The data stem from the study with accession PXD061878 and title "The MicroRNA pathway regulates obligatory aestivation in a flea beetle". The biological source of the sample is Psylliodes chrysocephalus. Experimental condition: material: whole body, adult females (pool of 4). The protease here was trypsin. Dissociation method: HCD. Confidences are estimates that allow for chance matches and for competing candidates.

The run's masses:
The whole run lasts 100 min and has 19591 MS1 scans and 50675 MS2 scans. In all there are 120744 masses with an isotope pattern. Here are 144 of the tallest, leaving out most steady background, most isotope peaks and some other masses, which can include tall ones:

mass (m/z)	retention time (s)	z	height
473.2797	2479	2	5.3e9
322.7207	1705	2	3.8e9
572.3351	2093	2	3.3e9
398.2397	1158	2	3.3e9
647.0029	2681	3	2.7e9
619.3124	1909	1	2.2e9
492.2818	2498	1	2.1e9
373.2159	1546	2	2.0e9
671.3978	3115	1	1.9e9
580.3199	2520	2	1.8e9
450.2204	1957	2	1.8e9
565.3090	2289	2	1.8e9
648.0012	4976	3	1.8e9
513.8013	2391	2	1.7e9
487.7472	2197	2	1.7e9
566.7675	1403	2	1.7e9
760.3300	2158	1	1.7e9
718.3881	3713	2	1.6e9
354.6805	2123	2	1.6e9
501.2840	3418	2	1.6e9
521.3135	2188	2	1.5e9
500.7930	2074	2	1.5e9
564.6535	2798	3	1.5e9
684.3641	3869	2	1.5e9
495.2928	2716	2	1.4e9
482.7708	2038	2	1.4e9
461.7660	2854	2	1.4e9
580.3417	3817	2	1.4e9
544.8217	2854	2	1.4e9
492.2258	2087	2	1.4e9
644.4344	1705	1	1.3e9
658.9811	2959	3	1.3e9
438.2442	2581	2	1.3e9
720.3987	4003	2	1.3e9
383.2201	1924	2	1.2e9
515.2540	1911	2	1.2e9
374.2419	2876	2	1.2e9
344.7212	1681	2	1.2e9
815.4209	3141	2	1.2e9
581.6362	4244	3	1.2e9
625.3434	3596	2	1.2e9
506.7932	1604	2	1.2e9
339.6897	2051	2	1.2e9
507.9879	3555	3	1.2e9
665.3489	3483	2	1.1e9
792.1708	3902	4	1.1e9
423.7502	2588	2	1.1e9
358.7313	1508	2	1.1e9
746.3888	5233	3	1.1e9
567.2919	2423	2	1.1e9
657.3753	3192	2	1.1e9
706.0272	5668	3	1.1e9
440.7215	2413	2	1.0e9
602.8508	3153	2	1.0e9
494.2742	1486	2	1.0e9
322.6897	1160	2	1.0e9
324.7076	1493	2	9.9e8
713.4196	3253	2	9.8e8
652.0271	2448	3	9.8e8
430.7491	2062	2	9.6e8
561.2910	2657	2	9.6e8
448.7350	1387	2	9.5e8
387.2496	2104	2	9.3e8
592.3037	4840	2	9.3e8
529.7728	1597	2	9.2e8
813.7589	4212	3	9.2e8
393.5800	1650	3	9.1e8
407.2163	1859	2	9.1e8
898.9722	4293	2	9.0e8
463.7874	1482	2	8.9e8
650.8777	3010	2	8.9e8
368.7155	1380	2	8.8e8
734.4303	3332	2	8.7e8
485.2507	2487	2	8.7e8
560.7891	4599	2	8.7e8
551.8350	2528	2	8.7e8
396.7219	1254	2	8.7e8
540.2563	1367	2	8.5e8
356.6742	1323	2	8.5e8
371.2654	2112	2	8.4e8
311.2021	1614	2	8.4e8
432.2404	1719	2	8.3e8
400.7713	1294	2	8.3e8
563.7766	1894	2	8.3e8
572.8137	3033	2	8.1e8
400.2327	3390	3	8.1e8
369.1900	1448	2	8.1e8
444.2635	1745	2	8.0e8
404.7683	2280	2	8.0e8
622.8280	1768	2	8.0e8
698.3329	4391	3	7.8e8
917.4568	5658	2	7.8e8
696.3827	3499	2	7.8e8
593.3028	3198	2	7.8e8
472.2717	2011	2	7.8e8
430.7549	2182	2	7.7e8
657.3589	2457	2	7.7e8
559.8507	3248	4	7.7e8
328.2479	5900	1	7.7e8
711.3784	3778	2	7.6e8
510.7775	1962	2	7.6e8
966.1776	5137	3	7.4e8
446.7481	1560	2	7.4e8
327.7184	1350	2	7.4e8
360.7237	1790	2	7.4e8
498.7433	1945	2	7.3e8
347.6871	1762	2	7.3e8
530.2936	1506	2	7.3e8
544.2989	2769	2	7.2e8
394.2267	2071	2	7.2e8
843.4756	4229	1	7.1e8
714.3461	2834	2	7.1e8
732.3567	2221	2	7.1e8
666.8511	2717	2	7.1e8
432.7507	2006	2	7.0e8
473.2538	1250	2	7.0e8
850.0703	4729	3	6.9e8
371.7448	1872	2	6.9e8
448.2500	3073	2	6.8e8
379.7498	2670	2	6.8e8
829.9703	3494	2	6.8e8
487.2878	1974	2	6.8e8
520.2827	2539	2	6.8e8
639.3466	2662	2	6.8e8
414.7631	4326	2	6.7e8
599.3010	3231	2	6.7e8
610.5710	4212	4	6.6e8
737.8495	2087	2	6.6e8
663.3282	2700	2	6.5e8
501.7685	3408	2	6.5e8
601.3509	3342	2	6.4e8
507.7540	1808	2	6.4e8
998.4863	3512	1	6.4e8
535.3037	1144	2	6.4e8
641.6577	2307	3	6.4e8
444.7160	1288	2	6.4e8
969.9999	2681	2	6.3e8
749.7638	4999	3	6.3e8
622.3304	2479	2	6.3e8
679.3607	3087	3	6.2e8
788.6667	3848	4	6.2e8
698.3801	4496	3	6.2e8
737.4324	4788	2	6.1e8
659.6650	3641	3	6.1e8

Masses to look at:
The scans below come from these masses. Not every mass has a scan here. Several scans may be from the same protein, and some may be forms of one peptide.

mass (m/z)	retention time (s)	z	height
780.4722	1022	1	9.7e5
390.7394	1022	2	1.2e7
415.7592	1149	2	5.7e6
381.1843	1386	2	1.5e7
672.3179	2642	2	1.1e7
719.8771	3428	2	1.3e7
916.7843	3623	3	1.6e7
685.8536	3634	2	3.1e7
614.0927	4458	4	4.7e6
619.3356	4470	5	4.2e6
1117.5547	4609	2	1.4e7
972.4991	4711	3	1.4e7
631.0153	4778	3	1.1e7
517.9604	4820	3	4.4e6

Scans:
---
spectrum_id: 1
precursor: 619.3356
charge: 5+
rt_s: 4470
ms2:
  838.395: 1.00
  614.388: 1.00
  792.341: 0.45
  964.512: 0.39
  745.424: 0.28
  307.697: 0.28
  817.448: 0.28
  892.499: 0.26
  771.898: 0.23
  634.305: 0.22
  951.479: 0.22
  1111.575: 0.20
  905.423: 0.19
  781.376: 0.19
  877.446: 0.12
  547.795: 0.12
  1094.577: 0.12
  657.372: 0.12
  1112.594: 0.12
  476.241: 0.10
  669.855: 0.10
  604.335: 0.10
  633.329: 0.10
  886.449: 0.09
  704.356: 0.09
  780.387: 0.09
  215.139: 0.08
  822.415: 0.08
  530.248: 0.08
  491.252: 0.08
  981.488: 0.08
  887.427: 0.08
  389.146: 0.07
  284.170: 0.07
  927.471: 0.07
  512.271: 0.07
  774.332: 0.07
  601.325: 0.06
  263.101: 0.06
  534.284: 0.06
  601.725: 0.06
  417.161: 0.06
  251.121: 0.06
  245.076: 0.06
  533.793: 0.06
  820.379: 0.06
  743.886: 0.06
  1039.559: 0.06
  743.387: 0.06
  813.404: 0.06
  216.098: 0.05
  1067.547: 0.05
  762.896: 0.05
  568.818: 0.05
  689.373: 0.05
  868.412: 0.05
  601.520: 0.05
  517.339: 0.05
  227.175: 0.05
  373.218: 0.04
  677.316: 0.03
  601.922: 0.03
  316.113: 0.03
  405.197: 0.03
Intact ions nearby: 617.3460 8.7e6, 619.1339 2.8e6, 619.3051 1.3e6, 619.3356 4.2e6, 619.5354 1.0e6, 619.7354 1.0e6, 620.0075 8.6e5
ID: APDAERLDIILLGATGFTGIHC(cam)IPYLHK via the M+1 peak
Estimated confidence: 90%
Source protein: Saccharopine dehydrogenase NADP binding domain-containing protein (PSYICH_LOCUS12956, A0A9P0D3T0)
Ions assigned: y2 284.170, b9(2+) 491.252, y8(2+) 534.284, b10(2+) 547.795, b11(2+) 604.335, y5 657.372, y11(2+) 669.855, y12(2+) 743.387, y12(2+) isotope 743.886, y13-H2O(2+) 762.896, y13(2+) 771.898, y14-H2O(2+) 813.404, y14(2+) 822.415, b8 868.412, y16-H2O(2+) 877.446, y16(2+) 886.449, b9 981.488, y8 1067.547, b10 1094.577

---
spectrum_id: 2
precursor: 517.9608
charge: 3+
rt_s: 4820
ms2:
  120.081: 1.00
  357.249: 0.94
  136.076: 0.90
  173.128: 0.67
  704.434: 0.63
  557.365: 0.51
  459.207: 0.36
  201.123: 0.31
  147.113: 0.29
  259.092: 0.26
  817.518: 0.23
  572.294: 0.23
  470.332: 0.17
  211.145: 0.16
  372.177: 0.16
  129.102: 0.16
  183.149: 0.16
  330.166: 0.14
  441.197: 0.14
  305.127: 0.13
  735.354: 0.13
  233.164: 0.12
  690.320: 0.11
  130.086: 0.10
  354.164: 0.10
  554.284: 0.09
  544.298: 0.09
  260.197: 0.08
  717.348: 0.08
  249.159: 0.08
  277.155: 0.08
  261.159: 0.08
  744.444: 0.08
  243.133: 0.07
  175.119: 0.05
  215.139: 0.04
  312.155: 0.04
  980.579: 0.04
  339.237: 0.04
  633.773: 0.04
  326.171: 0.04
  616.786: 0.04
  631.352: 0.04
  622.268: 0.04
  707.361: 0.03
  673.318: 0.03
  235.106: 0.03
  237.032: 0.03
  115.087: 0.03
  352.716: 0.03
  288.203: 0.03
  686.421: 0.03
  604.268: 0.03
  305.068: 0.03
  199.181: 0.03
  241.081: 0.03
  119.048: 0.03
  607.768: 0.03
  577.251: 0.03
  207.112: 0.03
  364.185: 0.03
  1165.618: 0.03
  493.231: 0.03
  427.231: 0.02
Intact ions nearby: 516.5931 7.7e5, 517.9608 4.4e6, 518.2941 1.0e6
ID: SLEEIYLFSLPIK
Estimated confidence: 99%
Source protein: Small ribosomal subunit protein uS5 (PSYICH_LOCUS2080, A0A9P0G709)
Ions assigned: imm F 120.081, y1-H2O 129.102, y1-NH3 130.086, imm Y 136.076, y1 147.113, a2 173.128, int. LP-CO 183.149, b2 201.123, int. FS-CO 207.112, int. LP 211.145, int. LE-CO 215.139, int. LF-CO 233.164, int. FS 235.106, int. EE-H2O 241.081, int. LE 243.133, int. IY-CO 249.159, int. EE 259.092, y2 260.197, int. LF 261.159, int. IY 277.155, b3-H2O 312.155, b3 330.166, y3-H2O 339.237, int. LEE-H2O 354.164, y3 357.249, int. LEE 372.177, b4-H2O 441.197, b4 459.207, y4 470.332, a5 544.298, b5-H2O 554.284, y5 557.365, b5 572.294, y6-H2O 686.421, y6 704.434, a6 707.361, b6-H2O 717.348, b6 735.354, y7 817.518, y8 980.579

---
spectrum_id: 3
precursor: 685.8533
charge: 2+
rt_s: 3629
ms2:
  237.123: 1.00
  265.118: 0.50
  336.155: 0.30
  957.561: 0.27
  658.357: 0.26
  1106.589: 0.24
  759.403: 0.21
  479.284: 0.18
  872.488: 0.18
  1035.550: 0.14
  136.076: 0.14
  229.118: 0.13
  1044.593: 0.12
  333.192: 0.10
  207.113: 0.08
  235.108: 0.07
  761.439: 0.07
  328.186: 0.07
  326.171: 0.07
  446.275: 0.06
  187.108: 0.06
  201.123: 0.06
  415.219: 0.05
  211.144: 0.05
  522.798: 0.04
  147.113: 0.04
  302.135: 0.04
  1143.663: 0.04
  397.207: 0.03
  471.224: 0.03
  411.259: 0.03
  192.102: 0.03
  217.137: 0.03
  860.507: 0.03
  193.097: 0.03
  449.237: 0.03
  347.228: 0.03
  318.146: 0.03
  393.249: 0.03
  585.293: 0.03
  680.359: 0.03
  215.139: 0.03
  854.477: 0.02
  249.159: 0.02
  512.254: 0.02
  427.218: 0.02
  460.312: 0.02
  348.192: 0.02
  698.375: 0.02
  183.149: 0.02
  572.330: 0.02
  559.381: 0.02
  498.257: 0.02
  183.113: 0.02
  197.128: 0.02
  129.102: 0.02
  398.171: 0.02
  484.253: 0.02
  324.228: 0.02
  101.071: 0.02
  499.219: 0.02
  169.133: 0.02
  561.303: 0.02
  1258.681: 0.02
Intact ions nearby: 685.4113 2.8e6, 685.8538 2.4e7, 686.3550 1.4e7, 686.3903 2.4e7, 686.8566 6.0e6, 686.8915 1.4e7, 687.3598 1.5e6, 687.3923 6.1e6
ID: TYAYLTPDLWK
Estimated confidence: 99%
Source protein: Small ribosomal subunit protein uS5 (PSYICH_LOCUS2080, A0A9P0G709)
Ions assigned: y1-H2O 129.102, imm Y 136.076, y1 147.113, int. LT-H2O 197.128, int. YA-CO 207.113, int. LT 215.139, int. YA 235.108, a2 237.123, b2 265.118, b3-H2O 318.146, int. PDL 326.171, y2 333.192, b3 336.155, int. AYL 348.192, int. YAY 398.171, int. LTPD 427.218, y3 446.275, int. AYLT 449.237, a4 471.224, b4 499.219, int. PDLW 512.254, y4 561.303, y5 658.357, y6 759.403, y7-H2O 854.477, y7 872.488, y8 1035.550, y9 1106.589
Looks chimeric with: LDVSPVSDVISIK (2+), giving b2 229.118, b3 328.186, y3 347.228, b4 415.219, y4 460.312, y5 559.381, b7 698.375, y7 761.439, y8 860.507, y9 957.561, y10 1044.593, y11 1143.663, y12 1258.681

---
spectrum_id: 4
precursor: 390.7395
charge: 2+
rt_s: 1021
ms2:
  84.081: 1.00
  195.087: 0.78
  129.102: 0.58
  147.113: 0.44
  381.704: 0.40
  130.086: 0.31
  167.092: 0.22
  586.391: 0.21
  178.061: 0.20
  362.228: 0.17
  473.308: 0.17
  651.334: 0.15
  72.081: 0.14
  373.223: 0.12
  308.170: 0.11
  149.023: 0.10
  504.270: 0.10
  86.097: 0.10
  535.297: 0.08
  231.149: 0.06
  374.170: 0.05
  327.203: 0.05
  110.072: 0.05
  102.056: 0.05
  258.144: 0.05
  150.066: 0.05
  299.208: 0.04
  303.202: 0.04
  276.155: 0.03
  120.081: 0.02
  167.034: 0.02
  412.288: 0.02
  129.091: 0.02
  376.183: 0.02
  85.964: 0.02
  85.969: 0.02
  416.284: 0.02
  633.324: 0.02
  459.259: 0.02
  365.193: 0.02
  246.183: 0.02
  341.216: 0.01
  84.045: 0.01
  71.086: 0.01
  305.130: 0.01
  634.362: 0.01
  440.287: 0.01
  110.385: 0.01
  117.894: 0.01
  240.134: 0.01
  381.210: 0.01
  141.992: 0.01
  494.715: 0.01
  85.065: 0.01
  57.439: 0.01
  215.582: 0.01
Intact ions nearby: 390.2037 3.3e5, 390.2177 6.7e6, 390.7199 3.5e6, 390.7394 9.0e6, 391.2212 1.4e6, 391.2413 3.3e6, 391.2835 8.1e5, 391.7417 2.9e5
ID: GHIGLGVK
Estimated confidence: 99%
Source protein: Small ribosomal subunit protein uS5 (PSYICH_LOCUS2080, A0A9P0G709)
Ions assigned: imm V 72.081, imm K-NH3 84.081, imm L/I 86.097, imm H 110.072, y1-H2O 129.102, y1-NH3 130.086, y1 147.113, a2 167.092, b2 195.087, y2 246.183, y3 303.202, b3 308.170, int. GLGV 327.203, int. IGLG 341.216, y7(2+) 362.228, b4 365.193, y4 416.284, y5 473.308, b6 535.297, y6 586.391, b7 634.362

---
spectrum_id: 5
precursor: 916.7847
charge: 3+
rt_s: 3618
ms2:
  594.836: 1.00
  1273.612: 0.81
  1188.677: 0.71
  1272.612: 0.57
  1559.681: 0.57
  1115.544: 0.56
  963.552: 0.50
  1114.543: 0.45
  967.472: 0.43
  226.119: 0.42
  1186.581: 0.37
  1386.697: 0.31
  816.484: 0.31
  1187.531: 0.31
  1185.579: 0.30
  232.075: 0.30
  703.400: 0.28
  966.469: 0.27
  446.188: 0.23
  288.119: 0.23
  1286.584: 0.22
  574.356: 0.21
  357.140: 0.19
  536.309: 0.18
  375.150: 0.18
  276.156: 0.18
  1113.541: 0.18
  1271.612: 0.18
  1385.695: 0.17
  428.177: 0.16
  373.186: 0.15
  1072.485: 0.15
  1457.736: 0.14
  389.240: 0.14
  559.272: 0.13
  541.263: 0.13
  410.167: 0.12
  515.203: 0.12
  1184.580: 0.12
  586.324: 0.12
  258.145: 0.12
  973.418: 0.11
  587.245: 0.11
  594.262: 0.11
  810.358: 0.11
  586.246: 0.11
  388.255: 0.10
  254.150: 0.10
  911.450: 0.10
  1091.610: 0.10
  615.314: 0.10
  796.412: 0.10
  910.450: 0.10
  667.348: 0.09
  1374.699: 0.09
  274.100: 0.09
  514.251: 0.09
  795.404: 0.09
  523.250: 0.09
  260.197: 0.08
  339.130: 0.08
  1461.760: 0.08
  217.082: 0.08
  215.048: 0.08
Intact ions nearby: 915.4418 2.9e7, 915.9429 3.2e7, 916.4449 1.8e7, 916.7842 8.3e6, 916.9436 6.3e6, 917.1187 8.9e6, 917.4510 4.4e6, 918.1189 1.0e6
ID: AC(cam)IEAGAHYVDVSGEPQFLESVQLK via the M+1 peak
Estimated confidence: 99%
Source protein: Saccharopine dehydrogenase NADP binding domain-containing protein (PSYICH_LOCUS12956, A0A9P0D3T0)
Ions assigned: b2 232.075, y2 260.197, int. PQF 373.186, y3 388.255, y5 574.356, y10-NH3(2+) 586.324, b11(2+) 594.262, y10(2+) 594.836, int. PQFLE 615.314, y6 703.400, b8 810.358, y7 816.484, precursor-H2O(3+) 910.450, y8 963.552, b9 973.418, b10 1072.485, y9 1091.610, b12 1286.584, y13 1461.760, b15 1559.681

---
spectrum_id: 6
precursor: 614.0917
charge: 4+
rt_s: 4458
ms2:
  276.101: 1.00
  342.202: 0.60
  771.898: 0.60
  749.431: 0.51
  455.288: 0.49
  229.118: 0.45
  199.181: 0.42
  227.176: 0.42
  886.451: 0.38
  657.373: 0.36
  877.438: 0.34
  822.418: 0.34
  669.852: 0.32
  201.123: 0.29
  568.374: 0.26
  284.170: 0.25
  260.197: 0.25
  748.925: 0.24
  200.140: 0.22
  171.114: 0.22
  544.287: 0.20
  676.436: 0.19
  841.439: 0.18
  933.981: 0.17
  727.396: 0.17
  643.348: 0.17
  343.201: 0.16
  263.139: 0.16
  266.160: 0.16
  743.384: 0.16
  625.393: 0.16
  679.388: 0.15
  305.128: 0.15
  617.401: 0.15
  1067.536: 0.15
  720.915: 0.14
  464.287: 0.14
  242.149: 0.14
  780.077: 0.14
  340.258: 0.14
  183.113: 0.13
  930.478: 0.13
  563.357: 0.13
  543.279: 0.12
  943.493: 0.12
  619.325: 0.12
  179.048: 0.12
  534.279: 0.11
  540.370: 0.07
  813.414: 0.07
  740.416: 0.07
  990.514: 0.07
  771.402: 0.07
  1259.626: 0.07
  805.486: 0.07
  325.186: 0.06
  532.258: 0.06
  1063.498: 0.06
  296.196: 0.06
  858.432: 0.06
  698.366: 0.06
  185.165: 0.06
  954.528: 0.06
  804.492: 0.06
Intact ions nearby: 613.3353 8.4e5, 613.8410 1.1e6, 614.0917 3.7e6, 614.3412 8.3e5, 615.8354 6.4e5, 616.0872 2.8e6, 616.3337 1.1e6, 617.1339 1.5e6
ID: LDIILLGATGFTGIHC(cam)IPYLHK via the M+1 peak
Estimated confidence: 99%
Source protein: Saccharopine dehydrogenase NADP binding domain-containing protein (PSYICH_LOCUS12956, A0A9P0D3T0)
Ions assigned: int. LG 171.114, int. II-CO 199.181, a2 201.123, int. II 227.176, b2 229.118, int. LGA 242.149, y2-H2O 266.160, y2 284.170, int. IIL 340.258, b3 342.202, b4 455.288, y8(2+) 534.279, b5 568.374, y10(2+) 619.325, y5 657.373, y11(2+) 669.852, y12(2+) 743.384, y13(2+) 771.898, y14-H2O(2+) 813.414, y14(2+) 822.418, y16-H2O(2+) 877.438, y16(2+) 886.451, y7 930.478, y17-H2O(2+) 933.981, y18-H2O(2+) 990.514, y8 1067.536

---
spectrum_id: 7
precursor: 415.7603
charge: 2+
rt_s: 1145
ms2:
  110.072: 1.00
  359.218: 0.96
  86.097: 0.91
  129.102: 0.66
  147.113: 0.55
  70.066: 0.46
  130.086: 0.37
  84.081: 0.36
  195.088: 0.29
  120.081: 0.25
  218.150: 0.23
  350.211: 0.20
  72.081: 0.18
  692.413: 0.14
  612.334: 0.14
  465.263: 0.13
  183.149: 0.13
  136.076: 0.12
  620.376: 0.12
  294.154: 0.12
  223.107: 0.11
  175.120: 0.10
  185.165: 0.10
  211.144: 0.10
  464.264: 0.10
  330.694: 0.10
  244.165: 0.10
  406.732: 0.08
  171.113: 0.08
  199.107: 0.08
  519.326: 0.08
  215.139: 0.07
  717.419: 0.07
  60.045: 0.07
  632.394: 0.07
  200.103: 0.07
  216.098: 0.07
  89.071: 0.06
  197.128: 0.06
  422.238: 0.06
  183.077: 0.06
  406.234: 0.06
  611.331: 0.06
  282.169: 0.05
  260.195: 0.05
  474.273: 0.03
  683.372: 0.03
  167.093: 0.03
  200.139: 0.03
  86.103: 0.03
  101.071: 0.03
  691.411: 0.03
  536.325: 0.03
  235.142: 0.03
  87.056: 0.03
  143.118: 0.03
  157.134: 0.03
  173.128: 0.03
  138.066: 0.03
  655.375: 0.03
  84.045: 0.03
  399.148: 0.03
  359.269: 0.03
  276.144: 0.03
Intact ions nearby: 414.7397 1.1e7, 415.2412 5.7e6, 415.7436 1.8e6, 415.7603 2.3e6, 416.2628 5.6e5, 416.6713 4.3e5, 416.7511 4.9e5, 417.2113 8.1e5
ID: LPTFKPK
Estimated confidence: 90%
Source protein: Saccharopine dehydrogenase NADP binding domain-containing protein (PSYICH_LOCUS12956, A0A9P0D3T0)
Ions assigned: imm P 70.066, imm K-NH3 84.081, imm L/I 86.097, imm F 120.081, y1-H2O 129.102, y1-NH3 130.086, y1 147.113, int. PT-CO 171.113, a2 183.149, int. PT 199.107, b2 211.144, y2 244.165, y6-H2O(2+) 350.211, y6(2+) 359.218, int. PTFK 474.273, y4 519.326, y5 620.376, y6 717.419

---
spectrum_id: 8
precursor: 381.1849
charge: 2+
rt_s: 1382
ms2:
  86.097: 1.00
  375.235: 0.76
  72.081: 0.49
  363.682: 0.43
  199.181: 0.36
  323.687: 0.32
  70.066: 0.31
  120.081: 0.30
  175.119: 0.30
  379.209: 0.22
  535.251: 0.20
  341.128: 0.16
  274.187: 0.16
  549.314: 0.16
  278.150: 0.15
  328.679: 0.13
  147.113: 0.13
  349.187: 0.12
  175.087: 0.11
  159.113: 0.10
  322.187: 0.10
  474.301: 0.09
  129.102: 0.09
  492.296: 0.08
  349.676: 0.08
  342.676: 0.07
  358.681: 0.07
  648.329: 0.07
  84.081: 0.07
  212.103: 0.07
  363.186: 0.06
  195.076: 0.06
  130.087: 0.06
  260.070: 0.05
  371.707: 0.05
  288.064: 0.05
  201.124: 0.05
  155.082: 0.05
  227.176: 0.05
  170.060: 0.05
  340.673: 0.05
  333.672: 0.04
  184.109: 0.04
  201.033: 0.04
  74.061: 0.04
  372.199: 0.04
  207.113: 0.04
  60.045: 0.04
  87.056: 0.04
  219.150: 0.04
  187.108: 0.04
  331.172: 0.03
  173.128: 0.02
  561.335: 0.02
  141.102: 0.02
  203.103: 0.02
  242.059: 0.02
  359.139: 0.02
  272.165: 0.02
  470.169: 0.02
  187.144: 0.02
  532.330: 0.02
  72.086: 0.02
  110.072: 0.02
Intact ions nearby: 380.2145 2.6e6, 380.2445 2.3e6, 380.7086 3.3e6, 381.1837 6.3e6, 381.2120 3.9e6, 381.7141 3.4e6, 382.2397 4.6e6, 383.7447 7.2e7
ID: C(pyrocam)GSVTVR
Estimated confidence: 70%
Could also be: other (prob. 30%)
Source protein: Small ribosomal subunit protein uS5 (PSYICH_LOCUS2080, A0A9P0G709), if the peptide is right
Ions assigned: imm S 60.045, imm V 72.081, imm T 74.061, y1 175.119, b2 201.033, a3 260.070, y5-H2O(2+) 272.165, y2 274.187, b3 288.064, y3 375.235, b5-H2O 470.169, y4 474.301, y5 561.335

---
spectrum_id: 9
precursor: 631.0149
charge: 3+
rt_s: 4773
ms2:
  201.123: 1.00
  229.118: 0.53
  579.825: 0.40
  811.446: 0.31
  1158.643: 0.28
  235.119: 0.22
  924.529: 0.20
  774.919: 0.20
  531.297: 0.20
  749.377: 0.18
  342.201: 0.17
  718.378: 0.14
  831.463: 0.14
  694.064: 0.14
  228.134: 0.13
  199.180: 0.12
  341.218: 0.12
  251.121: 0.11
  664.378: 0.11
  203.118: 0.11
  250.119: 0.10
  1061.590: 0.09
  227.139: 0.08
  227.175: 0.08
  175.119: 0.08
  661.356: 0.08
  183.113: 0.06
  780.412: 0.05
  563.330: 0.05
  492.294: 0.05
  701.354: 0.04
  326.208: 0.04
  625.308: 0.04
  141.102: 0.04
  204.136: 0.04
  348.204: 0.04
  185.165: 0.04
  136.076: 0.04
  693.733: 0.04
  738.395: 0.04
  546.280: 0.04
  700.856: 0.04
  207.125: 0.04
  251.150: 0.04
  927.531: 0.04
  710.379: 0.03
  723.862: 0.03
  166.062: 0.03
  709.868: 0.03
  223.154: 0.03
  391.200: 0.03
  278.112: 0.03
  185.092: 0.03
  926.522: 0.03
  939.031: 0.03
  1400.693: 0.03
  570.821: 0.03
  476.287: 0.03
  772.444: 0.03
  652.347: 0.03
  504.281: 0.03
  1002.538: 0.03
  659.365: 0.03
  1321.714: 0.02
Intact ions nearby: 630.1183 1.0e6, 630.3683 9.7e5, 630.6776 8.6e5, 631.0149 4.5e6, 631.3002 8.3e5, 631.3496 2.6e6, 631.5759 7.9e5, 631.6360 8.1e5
ID: DLLLNYPHIFTAGLFR via the M+1 peak
Estimated confidence: 99%
Source protein: Saccharopine dehydrogenase NADP binding domain-containing protein (PSYICH_LOCUS12956, A0A9P0D3T0)
Ions assigned: imm Y 136.076, y1 175.119, int. LL-CO 199.180, a2 201.123, int. PH-CO 207.125, int. HI-CO 223.154, int. LL 227.175, int. LN 228.134, b2 229.118, int. PH 235.119, int. NY-CO 250.119, int. HI 251.150, int. NY 278.112, int. LLN 341.218, b3 342.201, int. PHI 348.204, int. LNY 391.200, y4 492.294, int. LLNY 504.281, y9(2+) 531.297, y5 563.330, y10-H2O(2+) 570.821, y10(2+) 579.825, y11-H2O(2+) 652.347, y11(2+) 661.356, y6 664.378, y12-NH3(2+) 709.868, y12(2+) 718.378, y13(2+) 774.919, y7 811.446, y14(2+) 831.463, y8 924.529, y9 1061.590, y10 1158.643, y11 1321.714

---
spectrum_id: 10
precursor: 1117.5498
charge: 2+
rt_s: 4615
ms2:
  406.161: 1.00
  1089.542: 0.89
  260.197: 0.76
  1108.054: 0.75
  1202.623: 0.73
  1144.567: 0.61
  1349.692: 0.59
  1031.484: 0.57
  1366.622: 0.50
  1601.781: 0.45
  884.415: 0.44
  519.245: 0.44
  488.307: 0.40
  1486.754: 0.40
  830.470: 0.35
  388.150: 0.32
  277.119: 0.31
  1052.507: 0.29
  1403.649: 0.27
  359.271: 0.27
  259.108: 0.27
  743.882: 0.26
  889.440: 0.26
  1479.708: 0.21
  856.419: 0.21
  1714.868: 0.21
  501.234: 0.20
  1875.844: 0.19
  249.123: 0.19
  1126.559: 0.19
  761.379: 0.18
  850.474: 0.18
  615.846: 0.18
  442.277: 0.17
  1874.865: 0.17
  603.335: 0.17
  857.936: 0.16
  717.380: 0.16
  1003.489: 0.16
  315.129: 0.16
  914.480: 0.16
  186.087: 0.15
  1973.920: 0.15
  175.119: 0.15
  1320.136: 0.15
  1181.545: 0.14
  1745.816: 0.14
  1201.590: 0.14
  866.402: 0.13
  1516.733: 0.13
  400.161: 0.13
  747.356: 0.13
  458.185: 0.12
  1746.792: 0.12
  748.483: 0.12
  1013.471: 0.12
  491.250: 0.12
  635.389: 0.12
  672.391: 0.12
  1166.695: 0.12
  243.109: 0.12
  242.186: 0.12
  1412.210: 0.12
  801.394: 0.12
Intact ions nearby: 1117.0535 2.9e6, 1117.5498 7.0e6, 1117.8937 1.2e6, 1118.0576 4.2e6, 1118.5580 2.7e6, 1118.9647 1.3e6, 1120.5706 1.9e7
ID: EFEIIDHFIGSDLNDEVLK via the M+1 peak
Estimated confidence: 90%
Source protein: Small ribosomal subunit protein uS5 (PSYICH_LOCUS2080, A0A9P0G709)
Ions assigned: y2-H2O 242.186, a2 249.123, b2-H2O 259.108, y2 260.197, b2 277.119, b3-H2O 388.150, int. DHF 400.161, b3 406.161, int. DLND 458.185, y4 488.307, a4 491.250, b4-H2O 501.234, b4 519.245, y5 603.335, y6 717.380, y13(2+) 743.882, b6 747.356, y14(2+) 801.394, y7 830.470, a7 856.419, y15(2+) 857.936, b7-H2O 866.402, b7 884.415, y16(2+) 914.480, a8 1003.489, b8-H2O 1013.471, b8 1031.484, y10 1089.542, precursor-H2O(2+) 1108.054, b9-H2O 1126.559, b9 1144.567, b10 1201.590, y11 1202.623, y12 1349.692, b12 1403.649, y13 1486.754, b13 1516.733, y14 1601.781, y15 1714.868, b15 1745.816, b17 1973.920

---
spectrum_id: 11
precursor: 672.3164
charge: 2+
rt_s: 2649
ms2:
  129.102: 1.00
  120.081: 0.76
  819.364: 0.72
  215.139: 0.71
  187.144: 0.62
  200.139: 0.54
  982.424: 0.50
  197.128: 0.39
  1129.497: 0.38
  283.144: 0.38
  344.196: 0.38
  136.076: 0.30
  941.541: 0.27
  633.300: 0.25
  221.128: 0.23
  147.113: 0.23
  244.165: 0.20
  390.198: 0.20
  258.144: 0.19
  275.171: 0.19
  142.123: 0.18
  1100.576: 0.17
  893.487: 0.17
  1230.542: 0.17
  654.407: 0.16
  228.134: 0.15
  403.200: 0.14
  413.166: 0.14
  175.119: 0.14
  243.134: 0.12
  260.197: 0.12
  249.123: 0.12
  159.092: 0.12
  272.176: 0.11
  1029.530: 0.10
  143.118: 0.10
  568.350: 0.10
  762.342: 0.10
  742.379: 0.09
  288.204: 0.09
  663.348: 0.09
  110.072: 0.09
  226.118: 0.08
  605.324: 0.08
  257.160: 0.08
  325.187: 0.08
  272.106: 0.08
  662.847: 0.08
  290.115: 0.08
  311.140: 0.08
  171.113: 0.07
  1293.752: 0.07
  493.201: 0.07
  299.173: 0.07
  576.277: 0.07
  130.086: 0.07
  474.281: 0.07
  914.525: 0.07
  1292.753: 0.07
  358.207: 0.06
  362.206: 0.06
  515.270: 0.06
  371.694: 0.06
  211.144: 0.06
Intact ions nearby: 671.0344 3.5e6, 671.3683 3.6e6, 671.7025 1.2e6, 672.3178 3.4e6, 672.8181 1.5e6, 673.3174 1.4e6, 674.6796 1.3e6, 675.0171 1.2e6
ID: ITFYGEGWDQK
Estimated confidence: 99%
Source protein: Saccharopine dehydrogenase NADP binding domain-containing protein (PSYICH_LOCUS12956, A0A9P0D3T0)
Ions assigned: imm F 120.081, y1-H2O 129.102, y1-NH3 130.086, imm Y 136.076, y1 147.113, imm W 159.092, a2 187.144, b2-H2O 197.128, b2 215.139, int. TF-CO 221.128, int. TF 249.123, y2-H2O 257.160, y2-NH3 258.144, y2 275.171, int. FY-CO 283.144, int. FY 311.140, b3-H2O 344.196, b3 362.206, y3 390.198, y4 576.277, y5 633.300, y6 762.342, y7 819.364, y8 982.424, y9 1129.497, y10 1230.542

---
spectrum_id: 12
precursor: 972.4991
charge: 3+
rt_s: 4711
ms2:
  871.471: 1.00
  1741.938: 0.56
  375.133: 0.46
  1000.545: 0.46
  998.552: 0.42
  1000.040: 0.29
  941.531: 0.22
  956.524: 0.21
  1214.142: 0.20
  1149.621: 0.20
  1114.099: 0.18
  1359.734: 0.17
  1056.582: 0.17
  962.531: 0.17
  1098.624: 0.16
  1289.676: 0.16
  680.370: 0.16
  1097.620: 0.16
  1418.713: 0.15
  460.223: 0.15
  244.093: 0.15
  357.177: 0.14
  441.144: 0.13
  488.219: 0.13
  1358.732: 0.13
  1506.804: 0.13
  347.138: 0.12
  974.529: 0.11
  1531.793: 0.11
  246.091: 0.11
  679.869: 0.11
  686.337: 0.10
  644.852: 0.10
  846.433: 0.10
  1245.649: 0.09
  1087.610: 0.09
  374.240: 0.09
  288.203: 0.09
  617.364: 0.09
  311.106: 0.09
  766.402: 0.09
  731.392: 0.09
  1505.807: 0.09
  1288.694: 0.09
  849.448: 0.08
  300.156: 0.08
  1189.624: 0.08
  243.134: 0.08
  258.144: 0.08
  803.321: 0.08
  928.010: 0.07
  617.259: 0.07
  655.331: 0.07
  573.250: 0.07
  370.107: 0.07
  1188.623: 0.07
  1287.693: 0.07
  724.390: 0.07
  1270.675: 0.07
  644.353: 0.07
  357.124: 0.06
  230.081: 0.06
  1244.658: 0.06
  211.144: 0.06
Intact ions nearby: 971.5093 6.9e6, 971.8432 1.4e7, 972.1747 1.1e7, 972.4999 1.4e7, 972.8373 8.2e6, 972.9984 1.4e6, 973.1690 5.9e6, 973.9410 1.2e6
ID: MGGEIEADLSGIPIIESDIKNDESLLR via the M+1 peak
Estimated confidence: 99%
Source protein: Saccharopine dehydrogenase NADP binding domain-containing protein (PSYICH_LOCUS12956, A0A9P0D3T0)
Ions assigned: int. IP 211.144, int. EI 243.134, int. GGE 244.093, b3 246.091, int. LSG 258.144, y2 288.203, int. GEI 300.156, a4 347.138, b4-H2O 357.124, int. GGEI 357.177, b4 375.133, a5 460.223, b5 488.219, b6 617.259, y5 617.364, int. PIIESD 655.331, y13(2+) 766.402, b8 803.321, y7 846.433, y15(2+) 871.471, y16(2+) 928.010, y17(2+) 956.524, y8 974.529, y18(2+) 1000.040, y18(2+) isotope 1000.545, y19(2+) 1056.582, y9 1087.610, y20(2+) 1114.099, y21(2+) 1149.621, y22(2+) 1214.142, y23(2+) 1270.675, y11 1289.676, y12 1418.713, y13 1531.793, y15 1741.938

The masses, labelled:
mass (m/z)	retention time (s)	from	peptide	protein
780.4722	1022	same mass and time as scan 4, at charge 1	GHIGLGVK	Small ribosomal subunit protein uS5 (A0A9P0G709)
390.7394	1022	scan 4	GHIGLGVK	Small ribosomal subunit protein uS5 (A0A9P0G709)
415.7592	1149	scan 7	LPTFKPK	Saccharopine dehydrogenase NADP binding domain-containing protein (A0A9P0D3T0)
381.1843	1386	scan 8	C(pyrocam)GSVTVR (uncertain)	Small ribosomal subunit protein uS5 (A0A9P0G709), if the peptide is right
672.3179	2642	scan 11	ITFYGEGWDQK	Saccharopine dehydrogenase NADP binding domain-containing protein (A0A9P0D3T0)
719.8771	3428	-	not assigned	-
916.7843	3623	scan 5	AC(cam)IEAGAHYVDVSGEPQFLESVQLK via the M+1 peak	Saccharopine dehydrogenase NADP binding domain-containing protein (A0A9P0D3T0)
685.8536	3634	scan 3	TYAYLTPDLWK	Small ribosomal subunit protein uS5 (A0A9P0G709)
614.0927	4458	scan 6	LDIILLGATGFTGIHC(cam)IPYLHK via the M+1 peak	Saccharopine dehydrogenase NADP binding domain-containing protein (A0A9P0D3T0)
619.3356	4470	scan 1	APDAERLDIILLGATGFTGIHC(cam)IPYLHK via the M+1 peak	Saccharopine dehydrogenase NADP binding domain-containing protein (A0A9P0D3T0)
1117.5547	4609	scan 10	EFEIIDHFIGSDLNDEVLK via the M+1 peak	Small ribosomal subunit protein uS5 (A0A9P0G709)
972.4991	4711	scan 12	MGGEIEADLSGIPIIESDIKNDESLLR via the M+1 peak	Saccharopine dehydrogenase NADP binding domain-containing protein (A0A9P0D3T0)
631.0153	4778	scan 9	DLLLNYPHIFTAGLFR via the M+1 peak	Saccharopine dehydrogenase NADP binding domain-containing protein (A0A9P0D3T0)
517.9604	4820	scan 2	SLEEIYLFSLPIK	Small ribosomal subunit protein uS5 (A0A9P0G709)

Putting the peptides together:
- Scans 1, 5, 6, 7, 9, 11 and 12: 7 peptides of Saccharopine dehydrogenase NADP binding domain-containing protein (PSYICH_LOCUS12956, A0A9P0D3T0). These scans cover residues 2-29, 57-83, 108-132, 221-227, 306-321 and 338-348 of its 433 residues.
- Scans 2, 3, 4 and 10: 4 peptides of Small ribosomal subunit protein uS5 (PSYICH_LOCUS2080, A0A9P0G709). These scans cover residues 67-98, 125-132 and 237-247 of its 279 residues. Scan 8 may belong here too.